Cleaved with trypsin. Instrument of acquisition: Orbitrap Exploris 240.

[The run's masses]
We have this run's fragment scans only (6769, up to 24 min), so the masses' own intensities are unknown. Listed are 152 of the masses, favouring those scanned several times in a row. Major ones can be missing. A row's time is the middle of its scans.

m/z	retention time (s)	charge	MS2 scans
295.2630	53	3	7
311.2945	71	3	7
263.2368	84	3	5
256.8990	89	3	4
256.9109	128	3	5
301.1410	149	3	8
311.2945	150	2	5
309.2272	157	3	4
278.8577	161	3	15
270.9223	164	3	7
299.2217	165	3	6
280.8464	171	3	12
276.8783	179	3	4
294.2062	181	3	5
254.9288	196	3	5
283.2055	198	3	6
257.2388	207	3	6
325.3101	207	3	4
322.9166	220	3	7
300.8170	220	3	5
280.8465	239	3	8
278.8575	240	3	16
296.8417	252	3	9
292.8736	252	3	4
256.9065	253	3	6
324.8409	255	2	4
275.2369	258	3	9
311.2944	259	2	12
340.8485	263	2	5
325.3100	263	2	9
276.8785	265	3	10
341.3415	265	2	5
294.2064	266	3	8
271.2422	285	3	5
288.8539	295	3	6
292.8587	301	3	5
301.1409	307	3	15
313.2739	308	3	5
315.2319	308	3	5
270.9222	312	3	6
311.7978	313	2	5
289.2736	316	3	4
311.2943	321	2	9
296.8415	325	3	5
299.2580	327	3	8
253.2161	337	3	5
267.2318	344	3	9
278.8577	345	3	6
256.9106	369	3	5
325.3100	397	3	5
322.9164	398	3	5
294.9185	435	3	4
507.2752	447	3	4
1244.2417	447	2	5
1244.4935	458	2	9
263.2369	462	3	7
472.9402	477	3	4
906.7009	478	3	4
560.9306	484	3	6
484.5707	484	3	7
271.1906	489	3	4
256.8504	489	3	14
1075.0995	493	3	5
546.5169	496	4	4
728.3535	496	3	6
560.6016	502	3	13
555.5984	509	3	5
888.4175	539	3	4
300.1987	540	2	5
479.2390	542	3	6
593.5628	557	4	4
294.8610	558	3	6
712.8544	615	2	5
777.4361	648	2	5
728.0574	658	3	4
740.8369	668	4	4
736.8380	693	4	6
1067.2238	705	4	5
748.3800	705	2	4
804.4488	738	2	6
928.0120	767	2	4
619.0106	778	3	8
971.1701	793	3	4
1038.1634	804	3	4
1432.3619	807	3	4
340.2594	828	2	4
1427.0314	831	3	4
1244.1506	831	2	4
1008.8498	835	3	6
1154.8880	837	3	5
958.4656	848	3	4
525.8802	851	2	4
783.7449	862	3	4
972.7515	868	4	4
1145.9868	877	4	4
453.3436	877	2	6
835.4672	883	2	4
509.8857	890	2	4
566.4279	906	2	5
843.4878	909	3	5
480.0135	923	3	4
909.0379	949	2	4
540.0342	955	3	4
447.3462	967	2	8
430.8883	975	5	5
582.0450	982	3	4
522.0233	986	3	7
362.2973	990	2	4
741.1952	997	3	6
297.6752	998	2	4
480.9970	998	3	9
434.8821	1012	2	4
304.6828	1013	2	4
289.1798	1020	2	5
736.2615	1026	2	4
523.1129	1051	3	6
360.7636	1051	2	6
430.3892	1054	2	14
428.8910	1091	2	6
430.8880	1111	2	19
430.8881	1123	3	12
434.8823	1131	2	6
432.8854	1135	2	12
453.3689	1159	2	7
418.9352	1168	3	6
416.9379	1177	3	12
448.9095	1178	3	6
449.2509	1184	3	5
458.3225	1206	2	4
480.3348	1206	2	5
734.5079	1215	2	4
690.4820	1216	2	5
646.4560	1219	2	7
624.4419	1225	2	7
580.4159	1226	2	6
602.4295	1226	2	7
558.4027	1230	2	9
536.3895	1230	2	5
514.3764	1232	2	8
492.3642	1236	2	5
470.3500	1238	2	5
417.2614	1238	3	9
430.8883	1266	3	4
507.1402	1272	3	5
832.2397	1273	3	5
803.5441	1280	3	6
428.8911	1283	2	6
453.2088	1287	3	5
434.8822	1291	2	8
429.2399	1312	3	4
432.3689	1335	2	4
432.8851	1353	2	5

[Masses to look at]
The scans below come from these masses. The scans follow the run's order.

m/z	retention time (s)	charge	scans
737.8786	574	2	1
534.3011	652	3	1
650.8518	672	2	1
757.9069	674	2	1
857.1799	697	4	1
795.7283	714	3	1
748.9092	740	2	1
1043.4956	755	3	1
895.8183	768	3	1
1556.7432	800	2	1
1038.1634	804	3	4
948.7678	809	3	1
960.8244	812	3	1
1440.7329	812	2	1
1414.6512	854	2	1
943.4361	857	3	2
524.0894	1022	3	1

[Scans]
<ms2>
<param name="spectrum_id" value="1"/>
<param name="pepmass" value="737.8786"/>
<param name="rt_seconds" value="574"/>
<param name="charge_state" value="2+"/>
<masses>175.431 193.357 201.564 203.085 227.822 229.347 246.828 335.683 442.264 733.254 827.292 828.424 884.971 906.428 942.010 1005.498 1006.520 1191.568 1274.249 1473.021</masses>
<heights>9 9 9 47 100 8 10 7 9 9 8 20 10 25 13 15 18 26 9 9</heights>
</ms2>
Peptide: AVLGEVSNSESNLR 0.60; or something unlisted 0.40
Annotated peaks:
* 906.428 = y8
* 1005.498 = y9
* 1191.568 = y11

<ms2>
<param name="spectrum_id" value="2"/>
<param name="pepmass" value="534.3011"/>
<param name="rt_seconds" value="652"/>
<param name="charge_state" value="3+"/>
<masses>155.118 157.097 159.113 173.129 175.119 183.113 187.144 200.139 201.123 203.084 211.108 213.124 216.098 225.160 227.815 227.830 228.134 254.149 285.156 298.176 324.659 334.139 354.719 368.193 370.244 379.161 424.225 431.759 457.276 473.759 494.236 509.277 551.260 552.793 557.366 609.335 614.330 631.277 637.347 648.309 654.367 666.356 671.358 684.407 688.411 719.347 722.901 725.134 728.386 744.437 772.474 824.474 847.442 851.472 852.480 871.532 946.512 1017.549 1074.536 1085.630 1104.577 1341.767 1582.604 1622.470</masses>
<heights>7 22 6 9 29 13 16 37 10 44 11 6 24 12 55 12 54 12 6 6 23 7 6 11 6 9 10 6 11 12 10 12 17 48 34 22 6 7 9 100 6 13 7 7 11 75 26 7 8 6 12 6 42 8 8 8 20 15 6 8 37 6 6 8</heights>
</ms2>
Peptide: GVLNISAVKAPGFGDR 0.90
Annotated peaks:
* 157.097 = b2
* 173.129 = int(IS-28)
* 175.119 = y1
* 183.113 = int(IS-18)
* 200.139 = int(KA)
* 201.123 = int(IS)
* 228.134 = int(LN)
* 324.659 = y6^2
* 370.244 = int(AVKA)
* 424.225 = y8^2
* 473.759 = y9^2
* 494.236 = y4
* 509.277 = y10^2
* 551.260 = y5
* 552.793 = y11^2
* 609.335 = y12^2
* 631.277 = y6-17
* 648.309 = y6
* 666.356 = y13^2
* 719.347 = y7
* 722.901 = y14^2
* 847.442 = y8
* 946.512 = y9
* 1017.549 = y10
* 1104.577 = y11

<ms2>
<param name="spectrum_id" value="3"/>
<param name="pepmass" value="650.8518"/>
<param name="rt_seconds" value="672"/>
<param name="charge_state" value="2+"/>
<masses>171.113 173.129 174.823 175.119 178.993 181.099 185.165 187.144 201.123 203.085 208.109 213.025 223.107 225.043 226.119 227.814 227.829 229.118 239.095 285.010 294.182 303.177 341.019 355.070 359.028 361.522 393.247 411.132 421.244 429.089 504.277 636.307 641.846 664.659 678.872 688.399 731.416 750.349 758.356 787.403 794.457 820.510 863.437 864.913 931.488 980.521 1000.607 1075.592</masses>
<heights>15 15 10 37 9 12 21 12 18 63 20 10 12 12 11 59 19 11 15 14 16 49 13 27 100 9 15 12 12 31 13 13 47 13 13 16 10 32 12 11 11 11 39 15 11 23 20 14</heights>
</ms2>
Peptide: QPIVLNFADQR 0.90
Annotated peaks:
* 175.119 = y1
* 208.109 = b2-18
* 226.119 = b2
* 303.177 = y2
* 421.244 = b4-17
* 636.307 = y5
* 641.846 = precursor-18^2
* 750.349 = y6
* 794.457 = b7-18
* 863.437 = y7
* 980.521 = b9-18
* 1075.592 = y9

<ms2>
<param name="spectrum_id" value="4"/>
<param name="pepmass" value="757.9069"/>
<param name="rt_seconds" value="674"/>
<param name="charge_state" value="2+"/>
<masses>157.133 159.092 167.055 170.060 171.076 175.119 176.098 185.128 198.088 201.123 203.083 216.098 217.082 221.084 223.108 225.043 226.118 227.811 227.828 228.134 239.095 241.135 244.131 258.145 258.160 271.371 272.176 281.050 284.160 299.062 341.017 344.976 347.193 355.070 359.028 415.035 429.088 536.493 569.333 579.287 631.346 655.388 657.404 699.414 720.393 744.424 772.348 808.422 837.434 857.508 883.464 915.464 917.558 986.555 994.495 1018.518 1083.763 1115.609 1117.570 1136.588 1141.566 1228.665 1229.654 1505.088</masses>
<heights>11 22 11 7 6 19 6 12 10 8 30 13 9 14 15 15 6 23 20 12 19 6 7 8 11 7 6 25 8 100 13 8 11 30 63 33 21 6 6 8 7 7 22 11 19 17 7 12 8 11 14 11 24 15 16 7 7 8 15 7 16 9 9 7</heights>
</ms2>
Peptide: ALTNEEILNAVAEK 0.90
Annotated peaks:
* 157.133 = a2
* 185.128 = b2
* 258.145 = y2-18
* 347.193 = y3
* 631.346 = y6
* 744.424 = y7
* 857.508 = y8
* 986.555 = y9
* 1115.609 = y10
* 1229.654 = y11

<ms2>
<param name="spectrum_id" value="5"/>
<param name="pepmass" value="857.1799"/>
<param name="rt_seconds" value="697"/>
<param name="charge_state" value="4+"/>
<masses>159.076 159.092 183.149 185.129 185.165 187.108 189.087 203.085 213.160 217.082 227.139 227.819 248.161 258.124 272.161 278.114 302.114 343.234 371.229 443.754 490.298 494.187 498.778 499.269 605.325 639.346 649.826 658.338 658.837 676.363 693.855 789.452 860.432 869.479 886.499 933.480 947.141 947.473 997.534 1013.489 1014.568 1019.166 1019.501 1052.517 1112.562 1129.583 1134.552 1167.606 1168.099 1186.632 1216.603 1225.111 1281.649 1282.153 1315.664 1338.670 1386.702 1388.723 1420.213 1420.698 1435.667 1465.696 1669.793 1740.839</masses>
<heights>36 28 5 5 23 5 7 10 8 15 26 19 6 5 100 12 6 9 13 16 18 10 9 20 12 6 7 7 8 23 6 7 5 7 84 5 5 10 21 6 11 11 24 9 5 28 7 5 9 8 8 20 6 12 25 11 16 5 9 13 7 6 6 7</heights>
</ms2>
Peptide: SALVSEYNIDASRLSTQGFAWDQPIADNKTK 0.99
Annotated peaks:
* 159.076 = b2
* 159.092 = immonium W
* 185.129 = int(AL)
* 185.165 = int(LV-28)
* 187.108 = int(VS)
* 189.087 = int(ST)
* 213.160 = int(LV)
* 217.082 = int(SE)
* 248.161 = y2
* 258.124 = int(AW)
* 272.161 = b3
* 278.114 = int(YN)
* 302.114 = int(WD)
* 343.234 = a4
* 371.229 = b4
* 443.754 = y8^2
* 490.298 = y4
* 494.187 = int(SEYN)
* 498.778 = y9-18^2
* 499.269 = y9-17^2
* 605.325 = y5
* 639.346 = int(PIADNK)
* 649.826 = y11-17^2
* 658.338 = y11^2
* 658.837 = y11^2 13C
* 676.363 = y6
* 693.855 = y12^2
* 789.452 = y7
* 869.479 = y8-17
* 886.499 = y8
* 947.141 = y25^3
* 947.473 = y25^3 13C
* 997.534 = y9-17
* 1014.568 = y9
* 1019.166 = y27^3
* 1019.501 = y27^3 13C
* 1112.562 = y10-17
* 1129.583 = y10
* 1167.606 = y21^2
* 1168.099 = y21^2 13C
* 1216.603 = y22-17^2
* 1225.111 = y22^2
* 1281.649 = y23^2
* 1282.153 = y23^2 13C
* 1315.664 = y11
* 1338.670 = y24^2
* 1386.702 = y12
* 1420.213 = y25^2

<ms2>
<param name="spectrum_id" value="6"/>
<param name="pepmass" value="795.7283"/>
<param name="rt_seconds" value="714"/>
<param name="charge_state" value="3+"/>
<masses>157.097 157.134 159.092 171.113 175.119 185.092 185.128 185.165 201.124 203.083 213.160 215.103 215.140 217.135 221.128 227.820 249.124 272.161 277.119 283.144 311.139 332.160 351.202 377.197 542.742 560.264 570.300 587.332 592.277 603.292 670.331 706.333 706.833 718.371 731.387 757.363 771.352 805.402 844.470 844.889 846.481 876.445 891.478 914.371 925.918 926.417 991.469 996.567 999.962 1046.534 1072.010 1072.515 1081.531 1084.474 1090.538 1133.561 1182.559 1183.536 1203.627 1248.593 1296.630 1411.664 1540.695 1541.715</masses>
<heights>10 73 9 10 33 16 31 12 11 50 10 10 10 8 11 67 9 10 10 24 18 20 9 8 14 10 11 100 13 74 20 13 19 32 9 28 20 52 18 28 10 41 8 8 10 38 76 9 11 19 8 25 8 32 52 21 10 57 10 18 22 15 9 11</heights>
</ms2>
Peptide: GITNFHSPNDVIVDASMPAMIR 0.99
Annotated peaks:
* 171.113 = b2
* 175.119 = y1
* 272.161 = b3
* 570.300 = y5-17
* 587.332 = y5
* 670.331 = b6
* 718.371 = y6
* 757.363 = b7
* 805.402 = y7
* 876.445 = y8
* 991.469 = y9
* 1090.538 = y10
* 1182.559 = b11
* 1203.627 = y11

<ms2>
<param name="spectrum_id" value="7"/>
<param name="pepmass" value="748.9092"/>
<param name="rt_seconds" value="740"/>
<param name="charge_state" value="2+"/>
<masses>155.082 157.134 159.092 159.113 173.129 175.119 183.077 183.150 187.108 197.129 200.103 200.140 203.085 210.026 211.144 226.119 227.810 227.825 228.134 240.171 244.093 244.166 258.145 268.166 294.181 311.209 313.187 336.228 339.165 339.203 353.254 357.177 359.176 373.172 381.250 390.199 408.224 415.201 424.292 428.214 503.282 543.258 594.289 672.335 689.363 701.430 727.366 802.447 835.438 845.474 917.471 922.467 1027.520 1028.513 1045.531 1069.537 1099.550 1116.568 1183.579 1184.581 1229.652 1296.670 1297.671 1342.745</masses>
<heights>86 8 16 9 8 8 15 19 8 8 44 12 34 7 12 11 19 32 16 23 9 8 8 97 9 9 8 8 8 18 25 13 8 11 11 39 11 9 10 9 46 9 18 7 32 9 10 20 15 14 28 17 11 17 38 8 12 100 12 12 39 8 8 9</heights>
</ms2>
Peptide: GPLLAQDLWLNEK 0.99
Annotated peaks:
* 155.082 = b2
* 159.092 = immonium W
* 183.150 = int(PL-28)
* 200.140 = int(LN-28)
* 211.144 = int(PL)
* 228.134 = int(LN)
* 240.171 = a3
* 244.093 = int(QD)
* 258.145 = y2-18
* 268.166 = b3
* 353.254 = a4
* 357.177 = int(QDL)
* 373.172 = y3-17
* 381.250 = b4
* 390.199 = y3
* 415.201 = int(DLW)
* 428.214 = int(LAQD)
* 503.282 = y4
* 543.258 = int(QDLW)
* 672.335 = y5-17
* 689.363 = y5
* 802.447 = y6
* 917.471 = y7
* 1027.520 = y8-18
* 1028.513 = y8-17
* 1045.531 = y8
* 1099.550 = y9-17
* 1116.568 = y9
* 1229.652 = y10
* 1342.745 = y11
Likely co-fragmented peptide: AQLNFSGAIADNFK (2+), giving b2 200.103, y2 294.181, b3 313.187, y3 408.224, y5 594.289, y9 922.467, y10 1069.537, y11 1183.579

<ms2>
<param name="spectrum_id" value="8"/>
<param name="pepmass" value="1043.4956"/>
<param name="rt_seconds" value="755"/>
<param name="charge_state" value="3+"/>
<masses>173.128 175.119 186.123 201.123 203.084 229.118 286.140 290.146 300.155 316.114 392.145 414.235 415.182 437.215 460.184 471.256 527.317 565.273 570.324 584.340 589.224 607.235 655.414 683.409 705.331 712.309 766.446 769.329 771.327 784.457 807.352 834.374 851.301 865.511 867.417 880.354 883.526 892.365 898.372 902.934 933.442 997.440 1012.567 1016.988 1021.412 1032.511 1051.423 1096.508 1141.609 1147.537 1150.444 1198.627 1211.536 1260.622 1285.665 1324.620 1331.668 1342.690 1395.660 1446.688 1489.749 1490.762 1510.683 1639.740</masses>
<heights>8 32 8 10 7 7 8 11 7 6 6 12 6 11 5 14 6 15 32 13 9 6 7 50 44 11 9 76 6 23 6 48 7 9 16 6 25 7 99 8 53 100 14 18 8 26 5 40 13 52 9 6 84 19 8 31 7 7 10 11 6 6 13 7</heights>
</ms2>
Peptide: VGKEGVITVEEGSGFEDALDVVEGM(ox)QFDR 0.99
Annotated peaks:
* 173.128 = int(TV-28)
* 175.119 = y1
* 186.123 = int(GK)
* 201.123 = int(TV)
* 229.118 = int(VE)
* 286.140 = int(EGV)
* 290.146 = y2
* 300.155 = int(DAL)
* 316.114 = int(EEG)
* 392.145 = int(FED)
* 414.235 = b4
* 415.182 = int(VEEG)
* 437.215 = y3
* 471.256 = b5
* 565.273 = y4
* 570.324 = b6
* 655.414 = a7
* 683.409 = b7
* 705.331 = y6-64
* 712.309 = y5
* 766.446 = b8-18
* 769.329 = y6
* 784.457 = b8
* 834.374 = y7-64
* 865.511 = b9-18
* 867.417 = b17^2
* 880.354 = y7-18
* 883.526 = b9
* 898.372 = y7
* 902.934 = b18^2
* 933.442 = y8-64
* 997.440 = y8
* 1012.567 = b10
* 1016.988 = b20^2
* 1032.511 = y9-64
* 1096.508 = y9
* 1141.609 = b11
* 1147.537 = y10-64
* 1198.627 = b12
* 1211.536 = y10
* 1260.622 = y11-64
* 1285.665 = b13
* 1324.620 = y11
* 1342.690 = b14
* 1395.660 = y12
* 1446.688 = y13-64
* 1489.749 = b15
* 1490.762 = b15 13C
* 1510.683 = y13
* 1639.740 = y14

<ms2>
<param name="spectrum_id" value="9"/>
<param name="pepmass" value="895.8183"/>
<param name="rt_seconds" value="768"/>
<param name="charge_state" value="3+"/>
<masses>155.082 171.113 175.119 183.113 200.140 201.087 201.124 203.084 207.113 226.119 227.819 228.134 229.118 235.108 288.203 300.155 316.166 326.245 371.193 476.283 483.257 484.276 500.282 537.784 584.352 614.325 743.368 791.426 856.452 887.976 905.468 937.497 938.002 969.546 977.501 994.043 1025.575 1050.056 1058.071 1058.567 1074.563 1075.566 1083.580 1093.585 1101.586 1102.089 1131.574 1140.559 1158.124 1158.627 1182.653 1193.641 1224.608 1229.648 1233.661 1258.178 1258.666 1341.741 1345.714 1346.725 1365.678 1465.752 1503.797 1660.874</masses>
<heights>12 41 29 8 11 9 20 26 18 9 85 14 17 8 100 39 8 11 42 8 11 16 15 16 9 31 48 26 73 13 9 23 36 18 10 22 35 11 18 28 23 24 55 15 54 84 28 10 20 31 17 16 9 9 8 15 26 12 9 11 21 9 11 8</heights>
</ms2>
Peptide: AVEALSQIGRPFAYVNILENPDIR 0.99
Annotated peaks:
* 171.113 = b2
* 175.119 = y1
* 183.113 = int(LS-18)
* 200.140 = int(NI-28)
* 201.087 = int(EA)
* 201.124 = int(LS)
* 207.113 = int(AY-28)
* 228.134 = int(NI)
* 229.118 = int(VE)
* 235.108 = int(AY)
* 288.203 = y2
* 300.155 = b3
* 316.166 = int(PFA)
* 371.193 = b4
* 483.257 = y4-17
* 484.276 = b5
* 500.282 = y4
* 614.325 = y5
* 743.368 = y6
* 856.452 = y7
* 937.497 = y16^2
* 938.002 = y16^2 13C
* 994.043 = y17^2
* 1025.575 = b10
* 1058.071 = y18^2
* 1058.567 = y18^2 13C
* 1083.580 = y9
* 1093.585 = b20^2
* 1101.586 = y19^2
* 1102.089 = y19^2 13C
* 1158.124 = y20^2
* 1158.627 = y20^2 13C
* 1182.653 = y10
* 1193.641 = y21^2
* 1258.178 = y22^2
* 1345.714 = y11
* 1346.725 = y11 13C
* 1503.797 = b14
* 1660.874 = y14

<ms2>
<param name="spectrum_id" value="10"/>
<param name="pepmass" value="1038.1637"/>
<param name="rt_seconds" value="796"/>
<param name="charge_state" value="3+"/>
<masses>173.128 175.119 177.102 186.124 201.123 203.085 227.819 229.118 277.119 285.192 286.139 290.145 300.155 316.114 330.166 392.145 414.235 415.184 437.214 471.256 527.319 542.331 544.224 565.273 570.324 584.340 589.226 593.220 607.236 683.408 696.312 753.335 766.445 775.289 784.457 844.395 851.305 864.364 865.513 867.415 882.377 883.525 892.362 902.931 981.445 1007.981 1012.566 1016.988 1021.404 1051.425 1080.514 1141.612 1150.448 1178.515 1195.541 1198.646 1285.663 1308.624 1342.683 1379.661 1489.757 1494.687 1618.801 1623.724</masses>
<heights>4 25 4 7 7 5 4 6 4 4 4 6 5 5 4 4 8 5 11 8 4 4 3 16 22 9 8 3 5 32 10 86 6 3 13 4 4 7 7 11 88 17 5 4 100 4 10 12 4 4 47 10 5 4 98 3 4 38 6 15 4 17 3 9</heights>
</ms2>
Compared with scan 8, the neutral mass is about 16.00 Da lighter. The peaks in common include scan 8's b15, b17^2, b18^2, b20^2, y1, y2, y3 and y4. Moved by the same mass: that scan's y5 to 696.312, y6 to 753.335, y7 to 882.377, y8 to 981.445, y9 to 1080.514.
Peptide: VGKEGVITVEEGSGFEDALDVVEGMQFDR 0.99
Annotated peaks:
* 173.128 = int(TV-28)
* 175.119 = y1
* 186.124 = int(GK)
* 201.123 = int(TV)
* 229.118 = int(VE)
* 277.119 = int(FE)
* 285.192 = b3
* 286.139 = int(EGV)
* 290.145 = y2
* 300.155 = int(DAL)
* 316.114 = int(EEG)
* 330.166 = int(TVE)
* 392.145 = int(FED)
* 414.235 = b4
* 415.184 = int(VEEG)
* 437.214 = y3
* 471.256 = b5
* 542.331 = a6
* 565.273 = y4
* 570.324 = b6
* 683.408 = b7
* 696.312 = y5
* 753.335 = y6
* 766.445 = b8-18
* 784.457 = b8
* 864.364 = y7-18
* 865.513 = b9-18
* 867.415 = b17^2
* 882.377 = y7
* 883.525 = b9
* 902.931 = b18^2
* 981.445 = y8
* 1007.981 = b20-18^2
* 1012.566 = b10
* 1016.988 = b20^2
* 1080.514 = y9
* 1141.612 = b11
* 1178.515 = y10-17
* 1195.541 = y10
* 1285.663 = b13
* 1308.624 = y11
* 1342.683 = b14
* 1379.661 = y12
* 1489.757 = b15
* 1494.687 = y13
* 1618.801 = b16
* 1623.724 = y14

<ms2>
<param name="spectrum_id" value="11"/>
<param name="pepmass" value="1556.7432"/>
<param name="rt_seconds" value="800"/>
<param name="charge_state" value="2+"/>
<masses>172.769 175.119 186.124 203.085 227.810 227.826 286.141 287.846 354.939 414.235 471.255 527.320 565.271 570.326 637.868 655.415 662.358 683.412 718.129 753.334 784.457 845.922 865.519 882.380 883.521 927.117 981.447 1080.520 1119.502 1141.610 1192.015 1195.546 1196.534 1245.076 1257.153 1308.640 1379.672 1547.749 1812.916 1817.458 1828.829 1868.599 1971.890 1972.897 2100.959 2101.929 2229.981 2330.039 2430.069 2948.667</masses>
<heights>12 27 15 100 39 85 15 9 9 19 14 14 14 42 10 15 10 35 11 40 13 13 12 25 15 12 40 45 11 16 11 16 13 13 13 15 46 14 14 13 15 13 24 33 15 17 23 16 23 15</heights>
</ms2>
The same neutral mass as scan 10, at another charge and at about the same time. Shared peaks include that scan's y4, y6, y7, y8, y9, y10, y11 and y12.
Peptide: VGKEGVITVEEGSGFEDALDVVEGMQFDR 0.99
Annotated peaks:
* 175.119 = y1
* 186.124 = int(GK)
* 286.141 = int(EGV)
* 414.235 = b4
* 471.255 = b5
* 565.271 = y4
* 570.326 = b6
* 655.415 = a7
* 683.412 = b7
* 753.334 = y6
* 784.457 = b8
* 865.519 = b9-18
* 882.380 = y7
* 883.521 = b9
* 981.447 = y8
* 1080.520 = y9
* 1141.610 = b11
* 1195.546 = y10
* 1308.640 = y11
* 1379.672 = y12
* 1547.749 = precursor-18^2
* 1971.890 = y18
* 1972.897 = y18 13C
* 2100.959 = y19
* 2229.981 = y20
* 2430.069 = y22

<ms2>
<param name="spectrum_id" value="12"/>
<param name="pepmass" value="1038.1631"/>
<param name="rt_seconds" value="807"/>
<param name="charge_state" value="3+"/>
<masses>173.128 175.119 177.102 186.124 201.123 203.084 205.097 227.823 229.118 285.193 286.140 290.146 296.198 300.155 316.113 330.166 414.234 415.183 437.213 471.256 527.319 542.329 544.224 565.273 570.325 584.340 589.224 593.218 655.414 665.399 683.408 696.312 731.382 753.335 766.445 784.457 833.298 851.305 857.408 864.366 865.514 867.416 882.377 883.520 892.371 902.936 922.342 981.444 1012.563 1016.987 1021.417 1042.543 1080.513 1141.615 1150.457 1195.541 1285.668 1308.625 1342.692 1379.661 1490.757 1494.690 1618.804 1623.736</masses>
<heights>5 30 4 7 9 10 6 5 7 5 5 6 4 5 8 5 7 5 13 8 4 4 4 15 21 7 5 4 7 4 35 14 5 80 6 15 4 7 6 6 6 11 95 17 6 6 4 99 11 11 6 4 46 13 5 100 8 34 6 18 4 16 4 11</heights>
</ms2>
Same precursor as scan 10 and at about the same time. Recurring here: scan 10's y7, y8, y9, y10, y11, y12, y13 and y14.
Peptide: VGKEGVITVEEGSGFEDALDVVEGMQFDR 0.99
Annotated peaks:
* 173.128 = int(TV-28)
* 175.119 = y1
* 177.102 = int(GF-28)
* 186.124 = int(GK)
* 201.123 = int(TV)
* 205.097 = int(GF)
* 229.118 = int(VE)
* 285.193 = b3
* 286.140 = int(EGV)
* 290.146 = y2
* 300.155 = int(DAL)
* 316.113 = int(EEG)
* 330.166 = int(TVE)
* 414.234 = b4
* 415.183 = int(VEEG)
* 437.213 = y3
* 471.256 = b5
* 542.329 = a6
* 565.273 = y4
* 570.325 = b6
* 655.414 = a7
* 665.399 = b7-18
* 683.408 = b7
* 696.312 = y5
* 753.335 = y6
* 766.445 = b8-18
* 784.457 = b8
* 864.366 = y7-18
* 865.514 = b9-18
* 867.416 = b17^2
* 882.377 = y7
* 883.520 = b9
* 902.936 = b18^2
* 981.444 = y8
* 1012.563 = b10
* 1016.987 = b20^2
* 1080.513 = y9
* 1141.615 = b11
* 1195.541 = y10
* 1285.668 = b13
* 1308.625 = y11
* 1342.692 = b14
* 1379.661 = y12
* 1494.690 = y13
* 1618.804 = b16
* 1623.736 = y14

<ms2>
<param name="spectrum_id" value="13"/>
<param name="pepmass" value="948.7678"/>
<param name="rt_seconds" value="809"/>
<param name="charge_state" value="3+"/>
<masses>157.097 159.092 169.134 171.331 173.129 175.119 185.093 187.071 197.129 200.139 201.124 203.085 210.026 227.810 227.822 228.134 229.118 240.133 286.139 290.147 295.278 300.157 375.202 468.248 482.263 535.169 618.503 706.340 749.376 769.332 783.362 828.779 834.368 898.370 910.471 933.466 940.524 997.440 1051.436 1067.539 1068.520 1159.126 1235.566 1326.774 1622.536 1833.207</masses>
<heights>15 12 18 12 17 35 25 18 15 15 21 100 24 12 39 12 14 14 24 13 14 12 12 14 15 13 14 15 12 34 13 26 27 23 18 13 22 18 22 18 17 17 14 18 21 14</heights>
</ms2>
Against scan 8, the neutral mass is about 284.18 Da lighter. The peaks in common include scan 8's y1, y2, y6, y7 and y8. Shifted by that mass: that scan's b5 to 187.071 (b2 here), b6 to 286.139 (b3 here).
Peptide: EGVITVEEGSGFEDALDVVEGM(ox)QFDR 0.90
Annotated peaks:
* 175.119 = y1
* 187.071 = b2
* 286.139 = b3
* 290.147 = y2
* 482.263 = b5-18
* 769.332 = y6
* 834.368 = y7-64
* 898.370 = y7
* 997.440 = y8

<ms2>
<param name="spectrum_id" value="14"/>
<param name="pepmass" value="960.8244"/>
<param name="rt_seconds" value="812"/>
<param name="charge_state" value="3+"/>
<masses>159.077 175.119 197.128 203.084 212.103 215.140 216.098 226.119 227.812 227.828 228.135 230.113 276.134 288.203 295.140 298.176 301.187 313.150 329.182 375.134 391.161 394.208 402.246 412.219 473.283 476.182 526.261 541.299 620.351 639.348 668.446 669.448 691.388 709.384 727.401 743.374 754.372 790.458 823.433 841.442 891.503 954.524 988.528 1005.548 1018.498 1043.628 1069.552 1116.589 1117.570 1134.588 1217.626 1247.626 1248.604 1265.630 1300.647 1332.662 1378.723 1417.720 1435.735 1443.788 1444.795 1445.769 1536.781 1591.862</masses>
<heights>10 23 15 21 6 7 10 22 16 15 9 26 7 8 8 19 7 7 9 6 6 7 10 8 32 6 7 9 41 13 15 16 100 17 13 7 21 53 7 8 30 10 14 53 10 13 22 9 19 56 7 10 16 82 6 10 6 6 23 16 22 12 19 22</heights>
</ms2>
Peptide: ITTPQSVNLDFQTGIMENTVAFANLR 0.99
Annotated peaks:
* 159.077 = int(TG)
* 175.119 = y1
* 197.128 = b2-18
* 212.103 = int(QT-18)
* 215.140 = b2
* 216.098 = int(QS)
* 226.119 = int(PQ)
* 228.135 = int(NL)
* 230.113 = int(QT)
* 276.134 = int(FQ)
* 288.203 = y2
* 295.140 = int(PQS-18)
* 298.176 = b3-18
* 313.150 = int(PQS)
* 375.134 = int(MEN)
* 391.161 = int(DFQ)
* 402.246 = y3
* 412.219 = int(PQSV)
* 473.283 = y4
* 476.182 = int(MENT)
* 526.261 = int(PQSVN)
* 541.299 = b5
* 620.351 = y5
* 639.348 = int(PQSVNL)
* 691.388 = y6
* 709.384 = b7-18
* 727.401 = b7
* 790.458 = y7
* 823.433 = b8-18
* 841.442 = b8
* 891.503 = y8
* 954.524 = b9
* 988.528 = y9-17
* 1005.548 = y9
* 1069.552 = b10
* 1116.589 = y10-18
* 1117.570 = y10-17
* 1134.588 = y10
* 1247.626 = y11-18
* 1248.604 = y11-17
* 1265.630 = y11
* 1378.723 = y12
* 1417.720 = y13-18
* 1435.735 = y13
* 1536.781 = y14

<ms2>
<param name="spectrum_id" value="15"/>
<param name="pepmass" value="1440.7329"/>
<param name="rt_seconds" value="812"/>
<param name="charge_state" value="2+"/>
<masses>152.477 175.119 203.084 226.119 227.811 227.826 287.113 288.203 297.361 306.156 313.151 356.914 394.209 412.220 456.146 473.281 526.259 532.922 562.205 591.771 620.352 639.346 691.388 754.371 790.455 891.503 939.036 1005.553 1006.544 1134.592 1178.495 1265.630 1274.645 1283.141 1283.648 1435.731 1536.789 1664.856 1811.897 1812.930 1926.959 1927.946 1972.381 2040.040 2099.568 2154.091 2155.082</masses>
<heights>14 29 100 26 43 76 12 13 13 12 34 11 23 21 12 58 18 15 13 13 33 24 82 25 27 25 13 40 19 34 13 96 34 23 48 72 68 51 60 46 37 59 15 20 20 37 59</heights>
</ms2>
The same neutral mass as scan 14, in a different charge state and at about the same time. Recurring here: that scan's y6, y7, y8, y9, y10, y11, y13 and y14.
Peptide: ITTPQSVNLDFQTGIMENTVAFANLR 0.99
Annotated peaks:
* 175.119 = y1
* 226.119 = int(PQ)
* 288.203 = y2
* 313.151 = int(PQS)
* 412.220 = int(PQSV)
* 473.281 = y4
* 526.259 = int(PQSVN)
* 620.352 = y5
* 639.346 = int(PQSVNL)
* 691.388 = y6
* 790.455 = y7
* 891.503 = y8
* 1005.553 = y9
* 1134.592 = y10
* 1265.630 = y11
* 1274.645 = y23-17^2
* 1283.141 = y23^2
* 1283.648 = y23^2 13C
* 1435.731 = y13
* 1536.789 = y14
* 1664.856 = y15
* 1811.897 = y16
* 1926.959 = y17
* 2040.040 = y18
* 2154.091 = y19
* 2155.082 = y19 13C

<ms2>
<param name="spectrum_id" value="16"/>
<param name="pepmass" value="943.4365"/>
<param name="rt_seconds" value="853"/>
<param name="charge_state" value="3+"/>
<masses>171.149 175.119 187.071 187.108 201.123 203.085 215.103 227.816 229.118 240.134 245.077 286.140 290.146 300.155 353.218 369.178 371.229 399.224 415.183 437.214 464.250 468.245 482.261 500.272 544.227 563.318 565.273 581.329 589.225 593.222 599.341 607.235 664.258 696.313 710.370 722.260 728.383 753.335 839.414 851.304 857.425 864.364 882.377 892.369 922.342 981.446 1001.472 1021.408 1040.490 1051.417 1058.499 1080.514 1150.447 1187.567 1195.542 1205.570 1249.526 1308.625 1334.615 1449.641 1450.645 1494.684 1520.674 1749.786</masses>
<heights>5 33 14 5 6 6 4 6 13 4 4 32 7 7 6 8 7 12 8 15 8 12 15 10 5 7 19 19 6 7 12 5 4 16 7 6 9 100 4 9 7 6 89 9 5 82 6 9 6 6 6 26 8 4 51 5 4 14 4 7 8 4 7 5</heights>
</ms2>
Compared with scan 13, this peptide measures about 15.99 Da lighter. Recurring here: that scan's b2, b3, y1 and y2. Moved by the same mass: scan 13's y6 to 753.335, y7 to 882.377, y8 to 981.446.
Peptide: EGVITVEEGSGFEDALDVVEGMQFDR 0.99
Annotated peaks:
* 175.119 = y1
* 187.071 = b2
* 187.108 = int(DV-28)
* 201.123 = int(TV)
* 215.103 = int(DV)
* 229.118 = int(VE)
* 245.077 = int(ED)
* 286.140 = b3
* 290.146 = y2
* 300.155 = int(DAL)
* 371.229 = a4
* 399.224 = b4
* 415.183 = int(VEEG)
* 437.214 = y3
* 482.261 = b5-18
* 500.272 = b5
* 565.273 = y4
* 581.329 = b6-18
* 599.341 = b6
* 696.313 = y5
* 710.370 = b7-18
* 728.383 = b7
* 753.335 = y6
* 839.414 = b8-18
* 857.425 = b8
* 864.364 = y7-18
* 882.377 = y7
* 981.446 = y8
* 1001.472 = b10
* 1040.490 = b11-18
* 1058.499 = b11
* 1080.514 = y9
* 1187.567 = b12-18
* 1195.542 = y10
* 1205.570 = b12
* 1308.625 = y11
* 1334.615 = b13
* 1449.641 = b14
* 1450.645 = b14 13C
* 1494.684 = y13
* 1520.674 = b15

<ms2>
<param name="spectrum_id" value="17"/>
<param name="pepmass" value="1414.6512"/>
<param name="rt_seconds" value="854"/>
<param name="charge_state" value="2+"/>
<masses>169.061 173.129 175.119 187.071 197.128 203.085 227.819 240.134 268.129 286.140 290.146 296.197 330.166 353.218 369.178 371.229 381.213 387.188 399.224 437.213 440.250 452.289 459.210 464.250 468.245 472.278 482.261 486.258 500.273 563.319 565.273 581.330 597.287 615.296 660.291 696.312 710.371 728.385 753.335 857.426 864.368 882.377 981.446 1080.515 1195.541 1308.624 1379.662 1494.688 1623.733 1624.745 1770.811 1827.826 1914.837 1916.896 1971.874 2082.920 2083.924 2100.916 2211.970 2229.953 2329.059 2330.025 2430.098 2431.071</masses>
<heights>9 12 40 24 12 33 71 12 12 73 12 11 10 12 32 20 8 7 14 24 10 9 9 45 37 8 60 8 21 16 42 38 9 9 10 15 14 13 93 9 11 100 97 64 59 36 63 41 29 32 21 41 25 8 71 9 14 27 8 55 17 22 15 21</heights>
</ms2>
The same neutral mass as scan 16, at another charge and at about the same time. Recurring here: scan 16's y5, y6, y7, y8, y9, y10, y11 and y13.
Peptide: EGVITVEEGSGFEDALDVVEGMQFDR 0.99
Annotated peaks:
* 169.061 = b2-18
* 175.119 = y1
* 187.071 = b2
* 268.129 = b3-18
* 286.140 = b3
* 290.146 = y2
* 330.166 = int(TVE)
* 371.229 = a4
* 381.213 = b4-18
* 399.224 = b4
* 437.213 = y3
* 459.210 = int(TVEE)
* 472.278 = a5
* 482.261 = b5-18
* 500.273 = b5
* 565.273 = y4
* 581.330 = b6-18
* 696.312 = y5
* 710.371 = b7-18
* 728.385 = b7
* 753.335 = y6
* 857.426 = b8
* 864.368 = y7-18
* 882.377 = y7
* 981.446 = y8
* 1080.515 = y9
* 1195.541 = y10
* 1308.624 = y11
* 1379.662 = y12
* 1494.688 = y13
* 1623.733 = y14
* 1624.745 = y14 13C
* 1770.811 = y15
* 1827.826 = y16
* 1971.874 = y18
* 2082.920 = y19-18
* 2083.924 = y19-18 13C
* 2100.916 = y19
* 2229.953 = y20

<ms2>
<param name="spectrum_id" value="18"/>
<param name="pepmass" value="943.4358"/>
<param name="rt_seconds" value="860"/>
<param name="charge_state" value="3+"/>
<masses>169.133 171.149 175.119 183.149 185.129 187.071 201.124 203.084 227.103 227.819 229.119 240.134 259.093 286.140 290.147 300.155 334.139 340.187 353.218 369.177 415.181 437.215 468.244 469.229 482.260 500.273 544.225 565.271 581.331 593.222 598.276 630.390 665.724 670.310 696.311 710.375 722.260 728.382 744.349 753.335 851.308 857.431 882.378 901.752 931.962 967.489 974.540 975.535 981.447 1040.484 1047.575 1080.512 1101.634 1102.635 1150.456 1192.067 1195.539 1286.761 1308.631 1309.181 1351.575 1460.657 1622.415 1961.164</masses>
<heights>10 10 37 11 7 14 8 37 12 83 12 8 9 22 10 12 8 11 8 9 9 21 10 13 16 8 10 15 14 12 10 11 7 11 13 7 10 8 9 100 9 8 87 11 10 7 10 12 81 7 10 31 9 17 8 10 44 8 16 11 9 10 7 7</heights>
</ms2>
The same precursor as scan 16 and at about the same time. The peaks in common include scan 16's y4, y5, y6, y7, y8, y9, y10 and y11.
Peptide: EGVITVEEGSGFEDALDVVEGMQFDR 0.98
Annotated peaks:
* 175.119 = y1
* 185.129 = int(AL)
* 187.071 = b2
* 201.124 = int(TV)
* 229.119 = int(VE)
* 259.093 = int(EE)
* 286.140 = b3
* 290.147 = y2
* 300.155 = int(DAL)
* 334.139 = int(GFE)
* 415.181 = int(VEEG)
* 437.215 = y3
* 482.260 = b5-18
* 500.273 = b5
* 565.271 = y4
* 581.331 = b6-18
* 598.276 = y10^2
* 696.311 = y5
* 710.375 = b7-18
* 728.382 = b7
* 753.335 = y6
* 857.431 = b8
* 882.378 = y7
* 981.447 = y8
* 1040.484 = b11-18
* 1080.512 = y9
* 1195.539 = y10
* 1308.631 = y11

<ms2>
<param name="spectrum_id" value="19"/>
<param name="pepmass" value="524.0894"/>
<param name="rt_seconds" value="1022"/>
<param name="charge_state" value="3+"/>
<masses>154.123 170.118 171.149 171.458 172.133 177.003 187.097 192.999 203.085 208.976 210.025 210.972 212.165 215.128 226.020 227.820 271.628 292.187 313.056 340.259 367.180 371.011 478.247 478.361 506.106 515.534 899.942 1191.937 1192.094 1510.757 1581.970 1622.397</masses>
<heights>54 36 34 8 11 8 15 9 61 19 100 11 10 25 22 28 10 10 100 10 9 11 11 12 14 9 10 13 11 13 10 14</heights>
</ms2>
Peptide: none found

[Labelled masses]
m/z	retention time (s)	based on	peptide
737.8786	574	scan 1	AVLGEVSNSESNLR (uncertain)
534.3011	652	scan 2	GVLNISAVKAPGFGDR
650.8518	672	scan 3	QPIVLNFADQR
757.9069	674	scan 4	ALTNEEILNAVAEK
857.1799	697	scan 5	SALVSEYNIDASRLSTQGFAWDQPIADNKTK
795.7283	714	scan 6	GITNFHSPNDVIVDASMPAMIR
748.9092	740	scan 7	GPLLAQDLWLNEK
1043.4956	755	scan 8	VGKEGVITVEEGSGFEDALDVVEGM(ox)QFDR
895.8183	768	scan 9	AVEALSQIGRPFAYVNILENPDIR
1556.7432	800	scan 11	VGKEGVITVEEGSGFEDALDVVEGMQFDR
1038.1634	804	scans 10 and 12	VGKEGVITVEEGSGFEDALDVVEGMQFDR
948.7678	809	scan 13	EGVITVEEGSGFEDALDVVEGM(ox)QFDR
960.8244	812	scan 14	ITTPQSVNLDFQTGIMENTVAFANLR
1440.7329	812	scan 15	ITTPQSVNLDFQTGIMENTVAFANLR
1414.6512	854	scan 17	EGVITVEEGSGFEDALDVVEGMQFDR
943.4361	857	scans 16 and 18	EGVITVEEGSGFEDALDVVEGMQFDR
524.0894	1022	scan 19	unknown